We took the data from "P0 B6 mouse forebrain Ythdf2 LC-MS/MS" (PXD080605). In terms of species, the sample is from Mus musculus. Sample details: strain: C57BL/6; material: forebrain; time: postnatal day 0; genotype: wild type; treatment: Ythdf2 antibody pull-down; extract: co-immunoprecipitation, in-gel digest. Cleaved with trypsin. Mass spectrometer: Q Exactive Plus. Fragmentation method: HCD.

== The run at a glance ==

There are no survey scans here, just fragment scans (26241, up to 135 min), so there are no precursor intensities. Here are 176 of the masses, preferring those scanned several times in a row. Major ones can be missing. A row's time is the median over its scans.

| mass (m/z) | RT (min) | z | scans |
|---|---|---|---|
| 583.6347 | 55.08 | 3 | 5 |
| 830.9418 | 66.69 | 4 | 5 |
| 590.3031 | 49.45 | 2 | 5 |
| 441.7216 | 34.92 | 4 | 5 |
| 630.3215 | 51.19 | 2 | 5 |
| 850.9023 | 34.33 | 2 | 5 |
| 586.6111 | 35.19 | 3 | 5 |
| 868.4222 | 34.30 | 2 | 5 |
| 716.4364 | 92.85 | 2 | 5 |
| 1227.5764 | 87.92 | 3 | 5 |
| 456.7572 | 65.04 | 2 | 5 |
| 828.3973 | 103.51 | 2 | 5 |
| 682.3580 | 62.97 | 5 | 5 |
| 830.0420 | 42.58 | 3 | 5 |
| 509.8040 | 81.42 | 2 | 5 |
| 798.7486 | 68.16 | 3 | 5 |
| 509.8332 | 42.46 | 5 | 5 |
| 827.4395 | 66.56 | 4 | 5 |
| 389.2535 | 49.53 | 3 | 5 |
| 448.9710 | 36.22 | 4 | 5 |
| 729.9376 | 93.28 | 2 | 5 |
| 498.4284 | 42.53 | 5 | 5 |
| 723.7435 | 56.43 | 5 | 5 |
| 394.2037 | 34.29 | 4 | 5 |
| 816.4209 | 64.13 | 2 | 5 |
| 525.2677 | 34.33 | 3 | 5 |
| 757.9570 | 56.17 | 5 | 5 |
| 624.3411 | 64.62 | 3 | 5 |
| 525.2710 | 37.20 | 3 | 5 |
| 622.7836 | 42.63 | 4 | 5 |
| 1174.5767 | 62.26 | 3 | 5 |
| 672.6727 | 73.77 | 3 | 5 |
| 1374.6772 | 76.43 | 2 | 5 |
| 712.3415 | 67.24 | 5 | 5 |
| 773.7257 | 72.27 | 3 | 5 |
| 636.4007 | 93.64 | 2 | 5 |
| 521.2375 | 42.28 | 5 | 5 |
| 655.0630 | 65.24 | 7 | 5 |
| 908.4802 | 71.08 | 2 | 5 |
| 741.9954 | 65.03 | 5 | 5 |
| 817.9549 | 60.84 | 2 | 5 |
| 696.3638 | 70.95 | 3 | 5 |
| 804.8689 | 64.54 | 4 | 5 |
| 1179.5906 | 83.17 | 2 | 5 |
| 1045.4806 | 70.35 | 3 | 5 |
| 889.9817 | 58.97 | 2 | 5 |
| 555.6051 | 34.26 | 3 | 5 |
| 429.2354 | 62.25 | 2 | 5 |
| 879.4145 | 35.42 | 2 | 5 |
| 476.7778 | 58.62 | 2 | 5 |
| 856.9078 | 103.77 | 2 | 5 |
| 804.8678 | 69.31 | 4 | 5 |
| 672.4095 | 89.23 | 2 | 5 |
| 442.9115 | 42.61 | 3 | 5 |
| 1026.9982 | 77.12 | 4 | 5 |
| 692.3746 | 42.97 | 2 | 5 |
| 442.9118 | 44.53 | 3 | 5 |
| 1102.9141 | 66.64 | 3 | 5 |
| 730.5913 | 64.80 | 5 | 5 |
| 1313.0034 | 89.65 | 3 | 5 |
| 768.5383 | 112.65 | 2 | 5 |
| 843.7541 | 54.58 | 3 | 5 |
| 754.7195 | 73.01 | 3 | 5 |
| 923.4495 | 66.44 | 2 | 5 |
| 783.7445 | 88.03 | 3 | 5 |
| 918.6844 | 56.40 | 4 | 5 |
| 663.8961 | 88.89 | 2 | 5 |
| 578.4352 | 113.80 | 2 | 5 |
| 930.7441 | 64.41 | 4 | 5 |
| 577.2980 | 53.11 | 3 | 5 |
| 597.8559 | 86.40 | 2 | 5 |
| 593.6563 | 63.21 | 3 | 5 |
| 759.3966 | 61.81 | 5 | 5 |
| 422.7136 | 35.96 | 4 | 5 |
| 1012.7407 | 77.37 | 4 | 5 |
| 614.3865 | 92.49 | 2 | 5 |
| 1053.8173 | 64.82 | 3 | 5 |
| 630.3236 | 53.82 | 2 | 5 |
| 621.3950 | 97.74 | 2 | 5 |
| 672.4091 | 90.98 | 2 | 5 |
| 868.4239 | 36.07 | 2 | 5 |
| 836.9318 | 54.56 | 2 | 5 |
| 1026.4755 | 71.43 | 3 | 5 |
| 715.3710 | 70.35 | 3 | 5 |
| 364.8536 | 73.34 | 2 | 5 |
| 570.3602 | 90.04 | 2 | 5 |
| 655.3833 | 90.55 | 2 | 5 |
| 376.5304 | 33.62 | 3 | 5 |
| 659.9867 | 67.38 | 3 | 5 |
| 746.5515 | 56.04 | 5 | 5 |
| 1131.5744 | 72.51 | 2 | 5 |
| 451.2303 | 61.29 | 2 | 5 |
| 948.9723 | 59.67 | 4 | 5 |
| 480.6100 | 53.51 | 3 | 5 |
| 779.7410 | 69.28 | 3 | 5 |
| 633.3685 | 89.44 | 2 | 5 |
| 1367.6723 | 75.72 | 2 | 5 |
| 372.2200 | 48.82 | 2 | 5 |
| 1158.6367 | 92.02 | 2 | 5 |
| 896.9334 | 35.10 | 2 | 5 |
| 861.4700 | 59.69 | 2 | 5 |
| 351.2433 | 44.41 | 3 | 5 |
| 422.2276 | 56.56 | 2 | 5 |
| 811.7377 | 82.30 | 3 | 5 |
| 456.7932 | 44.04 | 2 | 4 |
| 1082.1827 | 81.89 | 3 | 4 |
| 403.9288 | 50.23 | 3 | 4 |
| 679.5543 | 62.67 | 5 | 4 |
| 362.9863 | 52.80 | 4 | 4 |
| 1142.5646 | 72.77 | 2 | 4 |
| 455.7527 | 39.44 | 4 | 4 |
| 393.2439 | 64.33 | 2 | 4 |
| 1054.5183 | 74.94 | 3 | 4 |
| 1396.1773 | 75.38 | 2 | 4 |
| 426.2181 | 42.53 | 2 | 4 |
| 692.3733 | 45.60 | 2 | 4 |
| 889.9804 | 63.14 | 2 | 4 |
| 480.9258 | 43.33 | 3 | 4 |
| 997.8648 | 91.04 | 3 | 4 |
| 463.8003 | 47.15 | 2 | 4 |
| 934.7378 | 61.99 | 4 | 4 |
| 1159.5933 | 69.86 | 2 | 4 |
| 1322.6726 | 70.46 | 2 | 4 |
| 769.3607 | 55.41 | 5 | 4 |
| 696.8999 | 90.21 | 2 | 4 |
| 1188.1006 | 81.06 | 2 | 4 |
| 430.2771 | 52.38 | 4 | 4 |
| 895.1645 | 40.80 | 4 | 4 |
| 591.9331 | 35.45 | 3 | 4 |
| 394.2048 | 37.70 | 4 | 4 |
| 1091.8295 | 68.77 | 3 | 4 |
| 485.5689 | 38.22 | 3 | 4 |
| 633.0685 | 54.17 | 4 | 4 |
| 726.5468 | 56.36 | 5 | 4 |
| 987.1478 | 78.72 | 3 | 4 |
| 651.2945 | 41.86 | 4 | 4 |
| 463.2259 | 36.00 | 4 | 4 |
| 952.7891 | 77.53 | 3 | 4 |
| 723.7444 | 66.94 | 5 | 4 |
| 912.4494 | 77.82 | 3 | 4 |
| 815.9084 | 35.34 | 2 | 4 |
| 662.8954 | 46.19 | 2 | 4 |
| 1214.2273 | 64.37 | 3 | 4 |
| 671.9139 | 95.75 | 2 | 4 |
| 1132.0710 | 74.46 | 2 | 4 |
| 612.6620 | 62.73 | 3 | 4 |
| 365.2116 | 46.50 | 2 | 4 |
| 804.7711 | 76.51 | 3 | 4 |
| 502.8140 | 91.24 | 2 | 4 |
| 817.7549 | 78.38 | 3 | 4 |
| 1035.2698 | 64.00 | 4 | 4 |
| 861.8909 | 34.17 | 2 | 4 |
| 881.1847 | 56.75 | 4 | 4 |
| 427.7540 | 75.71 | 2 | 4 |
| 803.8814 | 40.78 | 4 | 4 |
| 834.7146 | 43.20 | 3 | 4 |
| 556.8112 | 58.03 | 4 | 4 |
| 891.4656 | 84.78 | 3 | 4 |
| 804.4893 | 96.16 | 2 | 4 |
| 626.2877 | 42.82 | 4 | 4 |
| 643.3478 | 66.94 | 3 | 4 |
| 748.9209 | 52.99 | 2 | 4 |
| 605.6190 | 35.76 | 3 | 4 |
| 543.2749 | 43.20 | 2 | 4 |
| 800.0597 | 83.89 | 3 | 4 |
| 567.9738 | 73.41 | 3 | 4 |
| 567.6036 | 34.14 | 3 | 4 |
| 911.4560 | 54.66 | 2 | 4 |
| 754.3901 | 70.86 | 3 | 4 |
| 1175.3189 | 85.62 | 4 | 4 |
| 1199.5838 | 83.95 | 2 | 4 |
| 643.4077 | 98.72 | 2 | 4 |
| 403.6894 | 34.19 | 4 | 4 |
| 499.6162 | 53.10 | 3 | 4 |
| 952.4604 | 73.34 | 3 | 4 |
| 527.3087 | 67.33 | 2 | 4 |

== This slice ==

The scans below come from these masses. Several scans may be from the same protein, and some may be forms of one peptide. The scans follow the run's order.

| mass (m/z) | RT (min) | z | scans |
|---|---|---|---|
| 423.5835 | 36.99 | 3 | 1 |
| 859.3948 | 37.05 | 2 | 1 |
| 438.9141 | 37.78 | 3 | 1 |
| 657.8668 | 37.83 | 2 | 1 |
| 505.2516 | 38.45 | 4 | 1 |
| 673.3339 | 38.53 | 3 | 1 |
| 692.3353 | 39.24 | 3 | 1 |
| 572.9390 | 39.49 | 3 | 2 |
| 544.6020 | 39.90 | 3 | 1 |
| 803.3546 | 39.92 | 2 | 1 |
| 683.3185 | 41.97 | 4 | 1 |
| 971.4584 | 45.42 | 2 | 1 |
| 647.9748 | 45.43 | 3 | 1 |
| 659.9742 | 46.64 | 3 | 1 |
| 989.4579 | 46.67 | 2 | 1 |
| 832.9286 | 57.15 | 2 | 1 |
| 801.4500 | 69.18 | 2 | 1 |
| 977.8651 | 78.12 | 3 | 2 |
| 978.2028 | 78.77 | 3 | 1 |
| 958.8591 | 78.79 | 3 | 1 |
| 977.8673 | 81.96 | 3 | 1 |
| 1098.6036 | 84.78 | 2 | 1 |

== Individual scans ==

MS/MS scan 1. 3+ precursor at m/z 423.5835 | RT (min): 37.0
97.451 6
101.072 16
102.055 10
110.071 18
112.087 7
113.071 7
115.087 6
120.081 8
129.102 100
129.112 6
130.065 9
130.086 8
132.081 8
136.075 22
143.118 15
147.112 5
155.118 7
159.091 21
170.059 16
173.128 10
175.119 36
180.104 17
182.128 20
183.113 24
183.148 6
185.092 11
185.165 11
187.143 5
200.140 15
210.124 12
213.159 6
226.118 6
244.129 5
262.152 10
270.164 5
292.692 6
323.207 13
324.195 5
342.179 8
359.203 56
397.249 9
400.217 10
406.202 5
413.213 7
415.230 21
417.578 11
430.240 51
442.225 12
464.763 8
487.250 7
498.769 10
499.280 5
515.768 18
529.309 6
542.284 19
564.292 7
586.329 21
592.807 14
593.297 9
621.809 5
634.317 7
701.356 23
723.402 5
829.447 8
Peak assignments: 175.119 y(1), 586.329 y(4), 701.356 y(5), 829.447 y(6), 415.230 y(6)++, 499.280 b(8)++, 342.179 y(5)-H2O++, 417.578 prec-H2O+++, 112.087 imm(R-NH3), 129.112 imm(R)
Ranked matches:
1. TPLKKDE[Carbamidomethyl]KPR | very low
2. TPLKKD[Carbamidomethyl]EKPR | very low
3. TPLKKDEK[Carbamidomethyl]PR | very low

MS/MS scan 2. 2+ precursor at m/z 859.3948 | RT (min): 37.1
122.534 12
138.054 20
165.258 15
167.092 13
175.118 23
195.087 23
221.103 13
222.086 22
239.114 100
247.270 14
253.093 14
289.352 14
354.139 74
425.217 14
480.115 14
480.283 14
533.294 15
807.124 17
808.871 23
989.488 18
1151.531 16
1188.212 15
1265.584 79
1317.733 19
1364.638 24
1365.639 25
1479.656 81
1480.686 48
Peak assignments: 175.118 y(1), 533.294 y(4), 1151.531 y(8), 1265.584 y(10), 1364.638 y(11), 1479.656 y(12), 808.871 y(13)++, 239.114 b(2), 354.139 b(3), 221.103 b(2)-H2O, 253.093 int. HD, 1365.639 y(11) 13C
Ranked matches:
1. THDVGGYYYEKTER | very high

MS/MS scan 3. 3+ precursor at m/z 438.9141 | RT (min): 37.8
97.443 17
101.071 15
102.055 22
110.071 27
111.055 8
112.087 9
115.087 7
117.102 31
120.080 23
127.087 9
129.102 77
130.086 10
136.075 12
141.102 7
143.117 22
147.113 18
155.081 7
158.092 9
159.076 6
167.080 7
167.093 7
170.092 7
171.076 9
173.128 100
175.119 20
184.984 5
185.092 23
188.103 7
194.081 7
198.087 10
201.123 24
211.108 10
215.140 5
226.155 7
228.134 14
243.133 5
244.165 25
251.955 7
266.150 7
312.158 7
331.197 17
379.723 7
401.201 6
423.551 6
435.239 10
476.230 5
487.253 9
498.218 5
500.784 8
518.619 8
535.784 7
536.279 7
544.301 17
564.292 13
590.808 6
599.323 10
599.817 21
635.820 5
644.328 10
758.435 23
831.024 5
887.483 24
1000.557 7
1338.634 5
Peak assignments: 147.113 y(1), 244.165 y(2), 331.197 y(3), 758.435 y(7), 379.723 y(7)++, 887.483 y(8), 1000.557 y(9), 500.784 y(9)++, 544.301 y(10)++, 228.134 b(2), 536.279 b(10)++, 129.102 y(1)-H2O, 130.086 y(1)-NH3, 226.155 y(2)-H2O, 435.239 y(8)-H2O++, 535.784 y(10)-NH3++, 599.323 y(11)-H2O++, 599.817 y(11)-NH3++, 211.108 b(2)-NH3, 101.071 imm(Q), 102.055 imm(E)
Ranked matches:
1. VQSLEGEKLSPK | very high

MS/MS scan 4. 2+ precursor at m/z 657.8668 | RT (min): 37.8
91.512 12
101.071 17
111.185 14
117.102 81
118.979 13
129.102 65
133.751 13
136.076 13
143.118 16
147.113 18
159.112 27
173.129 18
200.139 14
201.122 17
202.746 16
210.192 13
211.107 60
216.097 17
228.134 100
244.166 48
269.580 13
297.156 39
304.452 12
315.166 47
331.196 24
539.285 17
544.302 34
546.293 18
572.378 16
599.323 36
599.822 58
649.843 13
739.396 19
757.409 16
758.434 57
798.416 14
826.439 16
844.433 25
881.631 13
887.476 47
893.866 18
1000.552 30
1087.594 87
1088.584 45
Same neutral mass as scan 3, in a different charge state and at about the same time. The peaks in common include that scan's b(2), y(1), y(2), y(3), y(7), y(8), y(9) and y(10)++.
Peak assignments: 147.113 y(1), 244.166 y(2), 331.196 y(3), 572.378 y(5), 758.434 y(7), 887.476 y(8), 1000.552 y(9), 1087.594 y(10), 544.302 y(10)++, 228.134 b(2), 315.166 b(3), 129.102 y(1)-H2O, 599.323 y(11)-H2O++, 599.822 y(11)-NH3++, 211.107 b(2)-NH3, 297.156 b(3)-H2O, 539.285 b(5)-H2O, 200.139 a(2), 173.129 int. SL-CO, 201.122 int. SL, 216.097 int. QS, 101.071 imm(Q)
Ranked matches:
1. VQSLEGEKLSPK | very high

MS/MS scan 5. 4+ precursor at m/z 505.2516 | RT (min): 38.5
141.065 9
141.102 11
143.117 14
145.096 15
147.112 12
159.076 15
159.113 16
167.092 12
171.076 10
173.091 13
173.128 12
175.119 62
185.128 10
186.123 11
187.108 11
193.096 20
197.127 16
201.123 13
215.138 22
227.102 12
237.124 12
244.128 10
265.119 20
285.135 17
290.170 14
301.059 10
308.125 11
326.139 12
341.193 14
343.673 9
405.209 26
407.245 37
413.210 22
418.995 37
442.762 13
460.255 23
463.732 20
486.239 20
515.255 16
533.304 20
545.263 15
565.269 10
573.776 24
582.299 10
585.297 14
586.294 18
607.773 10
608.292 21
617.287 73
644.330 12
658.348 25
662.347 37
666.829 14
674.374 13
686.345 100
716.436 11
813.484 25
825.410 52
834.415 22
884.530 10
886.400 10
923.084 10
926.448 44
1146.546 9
Peak assignments: 175.119 y(1), 405.209 y(3), 533.304 y(4), 662.347 y(5), 825.410 y(6), 413.210 y(6)++, 926.448 y(7), 463.732 y(7)++, 545.263 y(8)++, 1146.546 y(9), 573.776 y(9)++, 617.287 y(10)++, 666.829 y(11)++, 460.255 b(4), 686.345 b(6), 343.673 b(6)++, 644.330 y(5)-H2O, 565.269 y(9)-NH3++, 608.292 y(10)-H2O++, 341.193 b(3)-H2O, 658.348 a(6), 159.113 int. VS-CO, 187.108 int. VS, 227.102 int. PE, 237.124 int. YT-CO, 244.128 int. VSG, 265.119 int. YT, 308.125 int. SGY
Ranked matches:
1. TTRTPEVSGYTYEKTER | very high

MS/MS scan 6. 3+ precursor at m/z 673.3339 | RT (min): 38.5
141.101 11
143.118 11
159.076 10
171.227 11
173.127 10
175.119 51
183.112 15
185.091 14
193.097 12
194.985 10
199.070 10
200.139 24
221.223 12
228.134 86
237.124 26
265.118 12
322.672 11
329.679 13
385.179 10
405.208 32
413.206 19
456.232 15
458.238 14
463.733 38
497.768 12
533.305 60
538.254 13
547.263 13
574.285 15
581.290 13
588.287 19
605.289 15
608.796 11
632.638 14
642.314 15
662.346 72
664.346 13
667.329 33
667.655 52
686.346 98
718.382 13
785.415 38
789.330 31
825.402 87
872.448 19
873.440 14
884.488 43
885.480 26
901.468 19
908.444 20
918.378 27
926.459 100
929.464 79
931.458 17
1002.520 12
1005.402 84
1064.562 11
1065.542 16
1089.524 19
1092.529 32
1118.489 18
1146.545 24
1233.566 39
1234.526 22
Same neutral mass as scan 5, in a different charge state and at about the same time. The peaks in common include scan 5's y(3), y(4), y(5), y(6), y(6)++, y(7), y(7)++ and y(9).
Peak assignments: 175.119 y(1), 405.208 y(3), 533.305 y(4), 662.346 y(5), 825.402 y(6), 413.206 y(6)++, 926.459 y(7), 463.733 y(7)++, 1089.524 y(8), 1146.545 y(9), 1233.566 y(10), 908.444 y(15)++, 686.346 b(6), 785.415 b(7), 872.448 b(8), 929.464 b(9), 1092.529 b(10), 322.672 y(5)-H2O++, 185.091 b(2)-H2O, 456.232 b(9)-H2O++, 538.254 b(10)-NH3++, 588.287 b(11)-H2O++, 901.468 a(9), 667.329 prec-H2O+++, 667.655 prec-NH3+++, 237.124 int. YT-CO, 265.118 int. YT
Ranked matches:
1. TTRTPEVSGYTYEKTER | very high

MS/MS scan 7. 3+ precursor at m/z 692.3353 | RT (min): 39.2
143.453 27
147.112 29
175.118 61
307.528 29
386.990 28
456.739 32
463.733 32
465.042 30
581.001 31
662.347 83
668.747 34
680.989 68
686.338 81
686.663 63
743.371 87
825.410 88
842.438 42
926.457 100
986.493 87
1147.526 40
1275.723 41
Peak assignments: 175.118 y(1), 662.347 y(5), 825.410 y(6), 926.457 y(7), 463.733 y(7)++, 743.371 b(6), 842.438 b(7), 986.493 b(9), 686.338 prec-H2O+++, 686.663 prec-NH3+++
Ranked matches:
1. [Carbamidomethyl]-TTRTPEVSGYTYEKTER | very low
2. TTRTPE[Carbamidomethyl]VSGYTYEKTER | very low

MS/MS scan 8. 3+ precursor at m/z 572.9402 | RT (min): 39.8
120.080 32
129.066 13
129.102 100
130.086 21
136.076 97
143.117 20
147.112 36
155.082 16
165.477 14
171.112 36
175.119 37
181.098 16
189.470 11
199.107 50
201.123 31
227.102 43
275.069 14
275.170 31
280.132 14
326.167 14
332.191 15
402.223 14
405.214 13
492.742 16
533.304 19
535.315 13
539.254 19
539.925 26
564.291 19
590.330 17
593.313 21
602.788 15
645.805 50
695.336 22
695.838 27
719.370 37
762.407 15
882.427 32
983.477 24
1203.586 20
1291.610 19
Relative to scan 5, this peptide measures about 301.18 Da lighter. The peaks in common include scan 5's y(1), y(3) and y(4).
Peak assignments: 175.119 y(1), 405.214 y(3), 533.304 y(4), 719.370 y(5), 882.427 y(6), 983.477 y(7), 1203.586 y(9), 645.805 y(10)++, 695.336 y(11)++, 539.254 y(13)+++, 199.107 b(2), 181.098 b(2)-H2O, 171.112 a(2), 227.102 int. PE, 136.076 imm(Y), 695.838 y(11)++ 13C
Ranked matches:
1. TPEVSGYTYE[Carbamidomethyl]KTER | low
2. TPEVSGYTYEK[Carbamidomethyl]TER | very low

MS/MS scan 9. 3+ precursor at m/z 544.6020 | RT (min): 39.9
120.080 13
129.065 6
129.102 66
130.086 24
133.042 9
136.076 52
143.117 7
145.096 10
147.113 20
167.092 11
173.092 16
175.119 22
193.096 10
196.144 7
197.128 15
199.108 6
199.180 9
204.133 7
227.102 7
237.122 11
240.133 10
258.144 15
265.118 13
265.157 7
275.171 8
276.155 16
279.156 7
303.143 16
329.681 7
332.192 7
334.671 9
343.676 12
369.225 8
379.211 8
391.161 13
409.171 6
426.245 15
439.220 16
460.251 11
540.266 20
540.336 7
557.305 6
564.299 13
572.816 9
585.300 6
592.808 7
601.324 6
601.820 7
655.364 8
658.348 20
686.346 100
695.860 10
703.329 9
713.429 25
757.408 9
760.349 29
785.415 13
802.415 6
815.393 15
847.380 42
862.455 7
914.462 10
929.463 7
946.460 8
Relative to scan 5, this peptide measures about 386.19 Da lighter. Recurring here: that scan's b(4), b(6) and b(6)++. Moved by the same mass: that scan's y(4) to 147.113 (y(1) here), y(5) to 276.155 (y(2) here), y(6) to 439.220 (y(3) here), y(7) to 540.266 (y(4) here), y(9) to 760.349 (y(6) here).
Peak assignments: 147.113 y(1), 276.155 y(2), 439.220 y(3), 540.266 y(4), 703.329 y(5), 760.349 y(6), 847.380 y(7), 946.460 y(8), 460.251 b(4), 557.305 b(5), 279.156 b(5)++, 686.346 b(6), 343.676 b(6)++, 785.415 b(7), 929.463 b(9), 129.102 y(1)-H2O, 130.086 y(1)-NH3, 258.144 y(2)-H2O, 334.671 b(6)-H2O++, 658.348 a(6), 199.108 int. TP, 227.102 int. PE, 237.122 int. YT-CO, 265.118 int. YT, 409.171 int. SGYT, 136.076 imm(Y)
Ranked matches:
1. TTRTPEVSGYTYEK | very high

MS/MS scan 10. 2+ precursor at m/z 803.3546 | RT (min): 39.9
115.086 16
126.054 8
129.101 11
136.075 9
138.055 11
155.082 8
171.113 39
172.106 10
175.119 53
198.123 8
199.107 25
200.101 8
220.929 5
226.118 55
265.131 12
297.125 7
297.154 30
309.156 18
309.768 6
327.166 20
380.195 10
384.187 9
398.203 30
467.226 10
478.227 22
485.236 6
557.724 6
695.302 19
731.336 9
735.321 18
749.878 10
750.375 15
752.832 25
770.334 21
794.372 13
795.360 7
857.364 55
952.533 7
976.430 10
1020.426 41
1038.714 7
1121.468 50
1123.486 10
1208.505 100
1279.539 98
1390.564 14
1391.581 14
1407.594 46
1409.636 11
Peak assignments: 175.119 y(1), 478.227 y(4), 770.334 y(6), 857.364 y(7), 1020.426 y(8), 1121.468 y(9), 1208.505 y(10), 1279.539 y(11), 1407.594 y(12), 752.832 y(13)++, 199.107 b(2), 327.166 b(3), 398.203 b(4), 485.236 b(5), 1390.564 y(12)-NH3, 695.302 y(12)-H2O++, 309.156 b(3)-H2O, 380.195 b(4)-H2O, 467.226 b(5)-H2O, 731.336 b(7)-H2O, 171.113 a(2), 172.106 int. QA-CO, 198.123 int. PQ-CO, 200.101 int. QA, 226.118 int. PQ, 297.154 int. PQA, 384.187 int. PQAS, 136.075 imm(Y)
Ranked matches:
1. TPQASTYSYETSDR | very high

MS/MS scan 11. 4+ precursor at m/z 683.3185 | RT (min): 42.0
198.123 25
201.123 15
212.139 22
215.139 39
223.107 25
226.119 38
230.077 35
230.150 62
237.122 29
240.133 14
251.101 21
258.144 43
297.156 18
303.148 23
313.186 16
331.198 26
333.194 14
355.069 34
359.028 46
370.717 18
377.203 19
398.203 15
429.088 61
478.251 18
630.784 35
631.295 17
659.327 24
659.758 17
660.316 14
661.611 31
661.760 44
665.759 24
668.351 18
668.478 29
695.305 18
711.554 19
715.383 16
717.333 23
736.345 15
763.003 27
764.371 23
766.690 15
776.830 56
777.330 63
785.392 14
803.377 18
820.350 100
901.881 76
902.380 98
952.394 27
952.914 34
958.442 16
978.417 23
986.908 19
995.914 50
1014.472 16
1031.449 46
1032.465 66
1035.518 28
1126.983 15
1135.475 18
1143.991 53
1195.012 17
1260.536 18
Peak assignments: 377.203 y(3), 478.251 y(4), 1260.536 y(10), 630.784 y(10)++, 695.305 y(11)++, 776.830 y(12)++, 820.350 y(13)++, 901.881 y(14)++, 952.394 y(15)++, 995.914 y(16)++, 1031.449 y(17)++, 1143.991 y(19)++, 763.003 y(19)+++, 215.139 b(2), 370.717 b(7)++, 258.144 y(2)-H2O, 986.908 y(16)-H2O++, 1135.475 y(19)-NH3++, 297.156 int. PQA, 313.186 int. TKT-H2O, 331.198 int. TKT, 398.203 int. TPQA, 777.330 y(12)++ 13C, 902.380 y(14)++ 13C
Ranked matches:
1. ITKTPQASTYSYETSDRC[Carbamidomethyl]YTTEK | very high

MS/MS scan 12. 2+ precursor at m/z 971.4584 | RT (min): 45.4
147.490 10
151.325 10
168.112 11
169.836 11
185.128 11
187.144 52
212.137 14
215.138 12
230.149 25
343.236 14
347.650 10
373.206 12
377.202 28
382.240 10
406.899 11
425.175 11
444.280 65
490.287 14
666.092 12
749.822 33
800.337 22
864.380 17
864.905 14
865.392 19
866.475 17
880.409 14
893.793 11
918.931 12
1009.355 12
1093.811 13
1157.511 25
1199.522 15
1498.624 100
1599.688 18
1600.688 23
Peak assignments: 377.202 y(3), 490.287 y(4), 880.409 y(7), 1157.511 y(10), 1498.624 y(13), 749.822 y(13)++, 1599.688 y(14), 800.337 y(14)++, 864.380 y(15)++, 215.138 b(2), 343.236 b(3), 444.280 b(4), 187.144 a(2), 212.137 int. KT-H2O, 230.149 int. KT, 1600.688 y(14) 13C
Ranked matches:
1. TIKTPEDGGYTC[Carbamidomethyl]EITEK | high

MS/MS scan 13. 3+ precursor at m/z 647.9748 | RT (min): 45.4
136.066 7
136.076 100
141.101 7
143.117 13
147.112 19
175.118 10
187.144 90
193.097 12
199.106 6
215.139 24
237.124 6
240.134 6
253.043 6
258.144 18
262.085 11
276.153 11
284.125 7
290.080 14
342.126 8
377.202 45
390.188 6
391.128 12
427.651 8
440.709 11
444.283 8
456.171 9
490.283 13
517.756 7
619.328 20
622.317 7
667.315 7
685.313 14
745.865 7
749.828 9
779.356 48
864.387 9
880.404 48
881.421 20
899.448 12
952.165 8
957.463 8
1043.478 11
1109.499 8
The same neutral mass as scan 12, at another charge and at about the same time. Shared peaks include scan 12's b(2), b(4), y(3), y(4), y(7), y(13)++ and y(15)++.
Peak assignments: 147.112 y(1), 276.153 y(2), 377.202 y(3), 490.283 y(4), 619.328 y(5), 779.356 y(6), 390.188 y(6)++, 880.404 y(7), 440.709 y(7)++, 1043.478 y(8), 749.828 y(13)++, 864.387 y(15)++, 215.139 b(2), 444.283 b(4), 899.448 b(9), 258.144 y(2)-H2O, 881.421 b(9)-H2O, 187.144 a(2), 199.106 int. TP, 262.085 int. TC[Carbamidomethyl], 290.080 int. C[Carbamidomethyl]E, 342.126 int. PED, 391.128 int. TC[Carbamidomethyl]E, 456.171 int. PEDGG, 136.076 imm(Y)
Ranked matches:
1. TIKTPEDGGYTC[Carbamidomethyl]EITEK | very high

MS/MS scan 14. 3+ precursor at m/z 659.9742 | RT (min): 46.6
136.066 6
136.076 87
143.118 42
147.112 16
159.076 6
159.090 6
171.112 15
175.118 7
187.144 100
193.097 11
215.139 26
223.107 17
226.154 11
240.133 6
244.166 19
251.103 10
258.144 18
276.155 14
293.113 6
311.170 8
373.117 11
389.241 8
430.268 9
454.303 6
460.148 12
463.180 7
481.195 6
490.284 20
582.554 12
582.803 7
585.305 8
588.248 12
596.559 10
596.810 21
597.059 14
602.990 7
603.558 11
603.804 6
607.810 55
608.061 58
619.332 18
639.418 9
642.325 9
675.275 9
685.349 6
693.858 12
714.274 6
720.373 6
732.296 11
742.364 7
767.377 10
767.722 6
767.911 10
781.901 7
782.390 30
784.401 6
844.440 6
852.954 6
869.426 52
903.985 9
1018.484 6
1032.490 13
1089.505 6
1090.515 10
Peak assignments: 147.112 y(1), 276.155 y(2), 389.241 y(3), 490.284 y(4), 619.332 y(5), 782.390 y(6), 869.426 y(7), 1032.490 y(8), 1089.505 y(9), 215.139 b(2), 430.268 b(4), 258.144 y(2)-H2O, 187.144 a(2), 223.107 int. YS-CO, 251.103 int. YS, 293.113 int. YE, 373.117 int. PC[Carbamidomethyl]D, 460.148 int. SPC[Carbamidomethyl]D, 481.195 int. SYET, 136.076 imm(Y)
Ranked matches:
1. TIKSPC[Carbamidomethyl]DSGYSYETIEK | very high

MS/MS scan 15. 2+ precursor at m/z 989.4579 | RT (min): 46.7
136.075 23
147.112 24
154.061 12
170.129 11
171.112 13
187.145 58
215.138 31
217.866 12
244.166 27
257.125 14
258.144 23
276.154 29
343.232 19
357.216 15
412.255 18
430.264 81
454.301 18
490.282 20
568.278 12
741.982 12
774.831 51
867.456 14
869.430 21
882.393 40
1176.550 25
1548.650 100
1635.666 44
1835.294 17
Same neutral mass as scan 14, in a different charge state and at about the same time. The peaks in common include scan 14's b(2), b(4), y(1), y(2), y(4) and y(7).
Peak assignments: 147.112 y(1), 276.154 y(2), 490.282 y(4), 869.430 y(7), 1176.550 y(10), 1548.650 y(13), 774.831 y(13)++, 1635.666 y(14), 882.393 y(15)++, 215.138 b(2), 343.232 b(3), 430.264 b(4), 258.144 y(2)-H2O, 412.255 b(4)-H2O, 187.145 a(2), 136.075 imm(Y)
Ranked matches:
1. TIKSPC[Carbamidomethyl]DSGYSYETIEK | very high

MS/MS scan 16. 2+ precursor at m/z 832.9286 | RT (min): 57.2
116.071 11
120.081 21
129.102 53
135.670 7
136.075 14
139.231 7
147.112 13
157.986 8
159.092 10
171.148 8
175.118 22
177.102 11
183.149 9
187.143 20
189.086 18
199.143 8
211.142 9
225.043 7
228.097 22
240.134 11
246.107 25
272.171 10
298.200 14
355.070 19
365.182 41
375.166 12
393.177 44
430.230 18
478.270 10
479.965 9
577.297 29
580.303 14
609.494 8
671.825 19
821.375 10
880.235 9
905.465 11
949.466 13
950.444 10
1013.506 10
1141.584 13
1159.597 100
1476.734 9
Peak assignments: 147.112 y(1), 430.230 y(4), 577.297 y(5), 821.375 y(7), 949.466 y(8), 1159.597 y(10), 580.303 y(10)++, 189.086 b(2), 246.107 b(3), 393.177 b(4), 129.102 y(1)-H2O, 1141.584 y(10)-H2O, 228.097 b(3)-H2O, 375.166 b(4)-H2O, 478.270 b(9)-H2O++, 365.182 a(4), 183.149 int. IP-CO, 211.142 int. IP, 120.081 imm(F)
Ranked matches:
1. STGFIPIKEDFGPEK | very high

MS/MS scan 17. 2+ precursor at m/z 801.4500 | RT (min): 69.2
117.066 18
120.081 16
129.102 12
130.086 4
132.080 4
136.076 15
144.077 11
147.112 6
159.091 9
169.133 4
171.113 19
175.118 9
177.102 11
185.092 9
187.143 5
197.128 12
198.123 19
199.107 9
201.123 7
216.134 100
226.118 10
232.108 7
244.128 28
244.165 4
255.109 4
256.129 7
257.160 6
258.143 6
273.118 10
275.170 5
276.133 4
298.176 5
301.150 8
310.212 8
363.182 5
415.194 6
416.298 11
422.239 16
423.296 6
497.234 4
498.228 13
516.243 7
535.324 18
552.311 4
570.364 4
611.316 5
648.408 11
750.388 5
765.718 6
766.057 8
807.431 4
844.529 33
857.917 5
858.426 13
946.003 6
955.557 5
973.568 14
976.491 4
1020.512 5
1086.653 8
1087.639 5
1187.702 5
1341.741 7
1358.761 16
Peak assignments: 147.112 y(1), 275.170 y(2), 422.239 y(3), 535.324 y(4), 648.408 y(5), 844.529 y(7), 973.568 y(8), 1086.653 y(9), 1187.702 y(10), 1358.761 y(12), 244.128 b(2), 301.150 b(3), 415.194 b(4), 516.243 b(5), 129.102 y(1)-H2O, 130.086 y(1)-NH3, 257.160 y(2)-H2O, 258.143 y(2)-NH3, 955.557 y(8)-H2O, 1341.741 y(12)-NH3, 226.118 b(2)-H2O, 498.228 b(5)-H2O, 611.316 b(6)-H2O, 117.066 a(1), 216.134 a(2), 169.133 int. PV-CO, 197.128 int. PV, 255.109 int. GNT-H2O, 273.118 int. GNT, 276.133 int. FQ, 310.212 int. PVI, 423.296 int. PVIL, 570.364 int. PVILF, 120.081 imm(F)
Ranked matches:
1. [Carbamidomethyl]-SVGNTIEPVILFQK | moderate

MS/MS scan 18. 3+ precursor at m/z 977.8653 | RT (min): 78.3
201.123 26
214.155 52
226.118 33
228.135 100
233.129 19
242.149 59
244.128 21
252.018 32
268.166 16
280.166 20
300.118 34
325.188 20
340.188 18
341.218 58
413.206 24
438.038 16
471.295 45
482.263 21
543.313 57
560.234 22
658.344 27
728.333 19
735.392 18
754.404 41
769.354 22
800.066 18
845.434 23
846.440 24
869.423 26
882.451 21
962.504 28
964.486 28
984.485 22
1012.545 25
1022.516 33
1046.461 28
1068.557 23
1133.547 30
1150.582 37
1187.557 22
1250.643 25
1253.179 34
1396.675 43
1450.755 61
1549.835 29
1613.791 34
Peak assignments: 471.295 y(4), 754.404 y(6), 869.423 y(7), 1450.755 y(12), 1549.835 y(13), 962.504 y(16)++, 228.135 b(2), 341.218 b(3), 735.392 b(7)-H2O, 300.118 int. SPD, 325.188 int. PNI, 413.206 int. ISPD, 482.263 int. PDLGV
Ranked matches:
1. NLISPDLGVVFLNVPENLKDPE[Carbamidomethyl]PNIK | low

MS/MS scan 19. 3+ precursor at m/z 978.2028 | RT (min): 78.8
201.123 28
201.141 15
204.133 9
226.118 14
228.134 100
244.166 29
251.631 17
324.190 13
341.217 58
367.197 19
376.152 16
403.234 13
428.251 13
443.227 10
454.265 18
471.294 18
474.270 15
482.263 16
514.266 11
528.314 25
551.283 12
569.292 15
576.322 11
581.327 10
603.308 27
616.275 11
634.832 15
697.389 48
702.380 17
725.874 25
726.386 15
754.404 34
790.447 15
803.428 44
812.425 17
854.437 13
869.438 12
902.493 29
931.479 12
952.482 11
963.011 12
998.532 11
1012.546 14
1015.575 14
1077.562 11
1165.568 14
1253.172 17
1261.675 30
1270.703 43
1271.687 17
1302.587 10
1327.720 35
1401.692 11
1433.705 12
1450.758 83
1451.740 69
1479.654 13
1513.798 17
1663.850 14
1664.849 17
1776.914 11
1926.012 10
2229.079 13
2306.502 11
Peak assignments: 471.294 y(4), 697.389 y(6), 812.425 y(7), 998.532 y(8), 1451.740 y(12), 726.386 y(12)++, 1664.849 y(14), 963.011 y(16)++, 1012.546 y(17)++, 1253.172 y(22)++, 902.493 y(24)+++, 228.134 b(2), 341.217 b(3), 428.251 b(4), 454.265 y(4)-NH3, 324.190 b(3)-NH3, 403.234 int. GVVF, 474.270 int. VFLN, 482.263 int. PDLGV, 551.283 int. PEPNI, 581.327 int. PDLGVV
Ranked matches:
1. NLISPDLGVVFLNVPENLK[Carboxymethyl]DPEPNIK | low

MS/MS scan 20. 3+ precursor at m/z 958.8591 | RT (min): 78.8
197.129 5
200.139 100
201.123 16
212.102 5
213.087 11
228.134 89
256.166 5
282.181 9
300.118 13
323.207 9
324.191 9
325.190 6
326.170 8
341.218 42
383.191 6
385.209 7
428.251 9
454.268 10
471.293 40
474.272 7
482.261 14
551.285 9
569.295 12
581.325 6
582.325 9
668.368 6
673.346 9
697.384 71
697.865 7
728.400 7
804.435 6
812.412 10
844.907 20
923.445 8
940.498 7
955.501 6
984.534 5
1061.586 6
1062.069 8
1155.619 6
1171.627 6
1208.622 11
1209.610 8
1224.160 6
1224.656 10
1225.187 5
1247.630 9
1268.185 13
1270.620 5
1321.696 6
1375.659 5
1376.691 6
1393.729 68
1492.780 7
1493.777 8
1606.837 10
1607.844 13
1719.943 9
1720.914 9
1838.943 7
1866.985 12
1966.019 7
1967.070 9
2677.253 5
Peak assignments: 471.293 y(4), 697.384 y(6), 812.412 y(7), 940.498 y(8), 1393.729 y(12), 1492.780 y(13), 1606.837 y(14), 1719.943 y(15), 1866.985 y(16), 1061.586 y(19)++, 1224.160 y(22)++, 228.134 b(2), 341.218 b(3), 428.251 b(4), 1155.619 b(11), 454.268 y(4)-NH3, 582.325 y(5)-H2O, 1376.691 y(12)-NH3, 323.207 b(3)-H2O, 324.191 b(3)-NH3, 200.139 a(2), 197.129 int. VP, 201.123 int. IS, 212.102 int. PN, 213.087 int. PD, 256.166 int. GVV, 300.118 int. SPD, 326.170 int. PDL, 383.191 int. PDLG, 385.209 int. DLGV, 474.272 int. VFLN, 482.261 int. PDLGV, 551.285 int. PEPNI, 581.325 int. PDLGVV, 1224.656 y(22)++ 13C, 1493.777 y(13) 13C, 1607.844 y(14) 13C
Ranked matches:
1. NLISPDLGVVFLNVPENLKDPEPNIK | very high

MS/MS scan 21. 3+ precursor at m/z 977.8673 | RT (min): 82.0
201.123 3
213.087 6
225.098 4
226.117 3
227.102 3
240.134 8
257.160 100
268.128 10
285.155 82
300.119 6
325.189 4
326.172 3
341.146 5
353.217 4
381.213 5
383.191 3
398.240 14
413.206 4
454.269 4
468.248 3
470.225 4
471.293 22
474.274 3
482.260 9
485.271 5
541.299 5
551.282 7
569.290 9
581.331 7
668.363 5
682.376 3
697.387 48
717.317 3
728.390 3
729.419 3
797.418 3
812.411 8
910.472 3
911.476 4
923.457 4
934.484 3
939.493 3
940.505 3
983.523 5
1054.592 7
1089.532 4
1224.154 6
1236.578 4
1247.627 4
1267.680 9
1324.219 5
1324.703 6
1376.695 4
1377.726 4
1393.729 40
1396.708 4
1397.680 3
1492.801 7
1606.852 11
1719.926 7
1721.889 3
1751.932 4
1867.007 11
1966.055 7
Compared with scan 20, the neutral mass is about 57.02 Da heavier. The peaks in common include that scan's y(7), y(8), y(12), y(13), y(14), y(15), y(16) and y(22)++. Shifted by that mass: that scan's b(2) to 285.155, b(3) to 398.240, b(4) to 485.271.
Peak assignments: 471.293 y(4), 697.387 y(6), 812.411 y(7), 940.505 y(8), 1393.729 y(12), 1492.801 y(13), 1606.852 y(14), 1719.926 y(15), 1867.007 y(16), 1966.055 y(17), 983.523 y(17)++, 1224.154 y(22)++, 1267.680 y(23)++, 1324.219 y(24)++, 285.155 b(2), 398.240 b(3), 485.271 b(4), 454.269 y(4)-NH3, 1376.695 y(12)-NH3, 268.128 b(2)-NH3, 381.213 b(3)-NH3, 468.248 b(4)-NH3, 257.160 a(2), 201.123 int. IS, 213.087 int. PD, 227.102 int. PE, 300.119 int. SPD, 325.189 int. PNI, 326.172 int. PDL, 341.146 int. PEN, 383.191 int. PDLG, 413.206 int. ISPD, 470.225 int. KDPE, 474.274 int. VFLN, 482.260 int. PDLGV, 551.282 int. PEPNI, 581.331 int. PDLGVV
Ranked matches:
1. [Carbamidomethyl]-NLISPDLGVVFLNVPENLKDPEPNIK | low

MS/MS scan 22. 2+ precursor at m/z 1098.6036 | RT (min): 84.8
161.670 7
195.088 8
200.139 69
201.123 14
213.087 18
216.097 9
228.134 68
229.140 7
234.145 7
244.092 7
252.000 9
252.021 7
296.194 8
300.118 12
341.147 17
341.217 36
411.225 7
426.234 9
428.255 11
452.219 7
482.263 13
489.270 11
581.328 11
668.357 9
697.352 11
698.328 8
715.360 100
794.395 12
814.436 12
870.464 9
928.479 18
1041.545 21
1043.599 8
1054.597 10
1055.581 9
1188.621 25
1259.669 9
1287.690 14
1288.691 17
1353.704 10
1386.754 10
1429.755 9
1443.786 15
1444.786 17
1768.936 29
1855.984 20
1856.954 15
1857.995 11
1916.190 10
Compared with scan 20, this peptide measures about 678.36 Da lighter. The peaks in common include scan 20's b(2), b(3) and b(4). Shifted by that mass: scan 20's y(12) to 715.360 (y(6) here), y(13) to 814.436 (y(7) here), y(14) to 928.479 (y(8) here), y(16) to 1188.621 (y(10) here).
Peak assignments: 489.270 y(4), 715.360 y(6), 814.436 y(7), 928.479 y(8), 1041.545 y(9), 1188.621 y(10), 1287.690 y(11), 1386.754 y(12), 1443.786 y(13), 1768.936 y(16), 1855.984 y(17), 228.134 b(2), 341.217 b(3), 428.255 b(4), 697.352 y(6)-H2O, 698.328 y(6)-NH3, 411.225 b(4)-NH3, 200.139 a(2), 201.123 int. IS, 213.087 int. PD, 216.097 int. EN-CO, 244.092 int. EN, 300.118 int. SPD, 341.147 int. PEN, 482.263 int. PDLGV, 581.328 int. PDLGVV, 1288.691 y(11) 13C, 1444.786 y(13) 13C
Ranked matches:
1. NLISPDLGVVFLNVPENLKD | very high

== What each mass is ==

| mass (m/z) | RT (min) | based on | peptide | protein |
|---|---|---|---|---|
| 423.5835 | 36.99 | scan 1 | TPLKKDE[Carbamidomethyl]KPR (only a guess) | Map1b, if the peptide is right |
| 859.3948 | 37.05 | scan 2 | THDVGGYYYEKTER | Map1b |
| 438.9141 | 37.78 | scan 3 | VQSLEGEKLSPK | Map1b |
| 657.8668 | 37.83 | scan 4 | VQSLEGEKLSPK | Map1b |
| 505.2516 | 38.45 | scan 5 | TTRTPEVSGYTYEKTER | Map1b |
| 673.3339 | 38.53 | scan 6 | TTRTPEVSGYTYEKTER | Map1b |
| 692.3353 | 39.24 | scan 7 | [Carbamidomethyl]-TTRTPEVSGYTYEKTER (only a guess) | Map1b, if the peptide is right |
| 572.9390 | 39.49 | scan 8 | TPEVSGYTYE[Carbamidomethyl]KTER (uncertain) | Map1b, if the peptide is right |
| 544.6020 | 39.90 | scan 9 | TTRTPEVSGYTYEK | Map1b |
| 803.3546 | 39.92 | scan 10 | TPQASTYSYETSDR | Map1b |
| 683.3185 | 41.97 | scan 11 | ITKTPQASTYSYETSDRC[Carbamidomethyl]YTTEK | Map1b |
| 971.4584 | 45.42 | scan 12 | TIKTPEDGGYTC[Carbamidomethyl]EITEK | Map1b |
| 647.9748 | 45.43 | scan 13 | TIKTPEDGGYTC[Carbamidomethyl]EITEK | Map1b |
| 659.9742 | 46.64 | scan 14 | TIKSPC[Carbamidomethyl]DSGYSYETIEK | Map1b |
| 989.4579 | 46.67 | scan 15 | TIKSPC[Carbamidomethyl]DSGYSYETIEK | Map1b |
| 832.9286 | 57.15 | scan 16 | STGFIPIKEDFGPEK | Map1b |
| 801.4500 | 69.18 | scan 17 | [Carbamidomethyl]-SVGNTIEPVILFQK (uncertain) | Map1b, if the peptide is right |
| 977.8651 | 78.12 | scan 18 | NLISPDLGVVFLNVPENLKDPE[Carbamidomethyl]PNIK (only a guess) | Map1b, if the peptide is right |
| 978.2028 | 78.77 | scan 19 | NLISPDLGVVFLNVPENLK[Carboxymethyl]DPEPNIK (only a guess) | Map1b, if the peptide is right |
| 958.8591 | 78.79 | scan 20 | NLISPDLGVVFLNVPENLKDPEPNIK | Map1b |
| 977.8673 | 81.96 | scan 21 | [Carbamidomethyl]-NLISPDLGVVFLNVPENLKDPEPNIK (uncertain) | Map1b, if the peptide is right |
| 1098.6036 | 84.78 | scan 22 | NLISPDLGVVFLNVPENLKD | Map1b |

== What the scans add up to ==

- Scans 2, 3, 4, 5, 6, 9, 10, 11, 12, 13, 14, 15, 16, 20 and 22: 11 peptides of Microtubule-associated protein 1B (Map1b, P14873). These scans cover residues 348-373, 1457-1471, 1766-1777, 1894-1941, 1959-1975 and 2044-2066 of its 2464 residues. Scans 1, 7, 8, 17, 18, 19 and 21 may belong here too.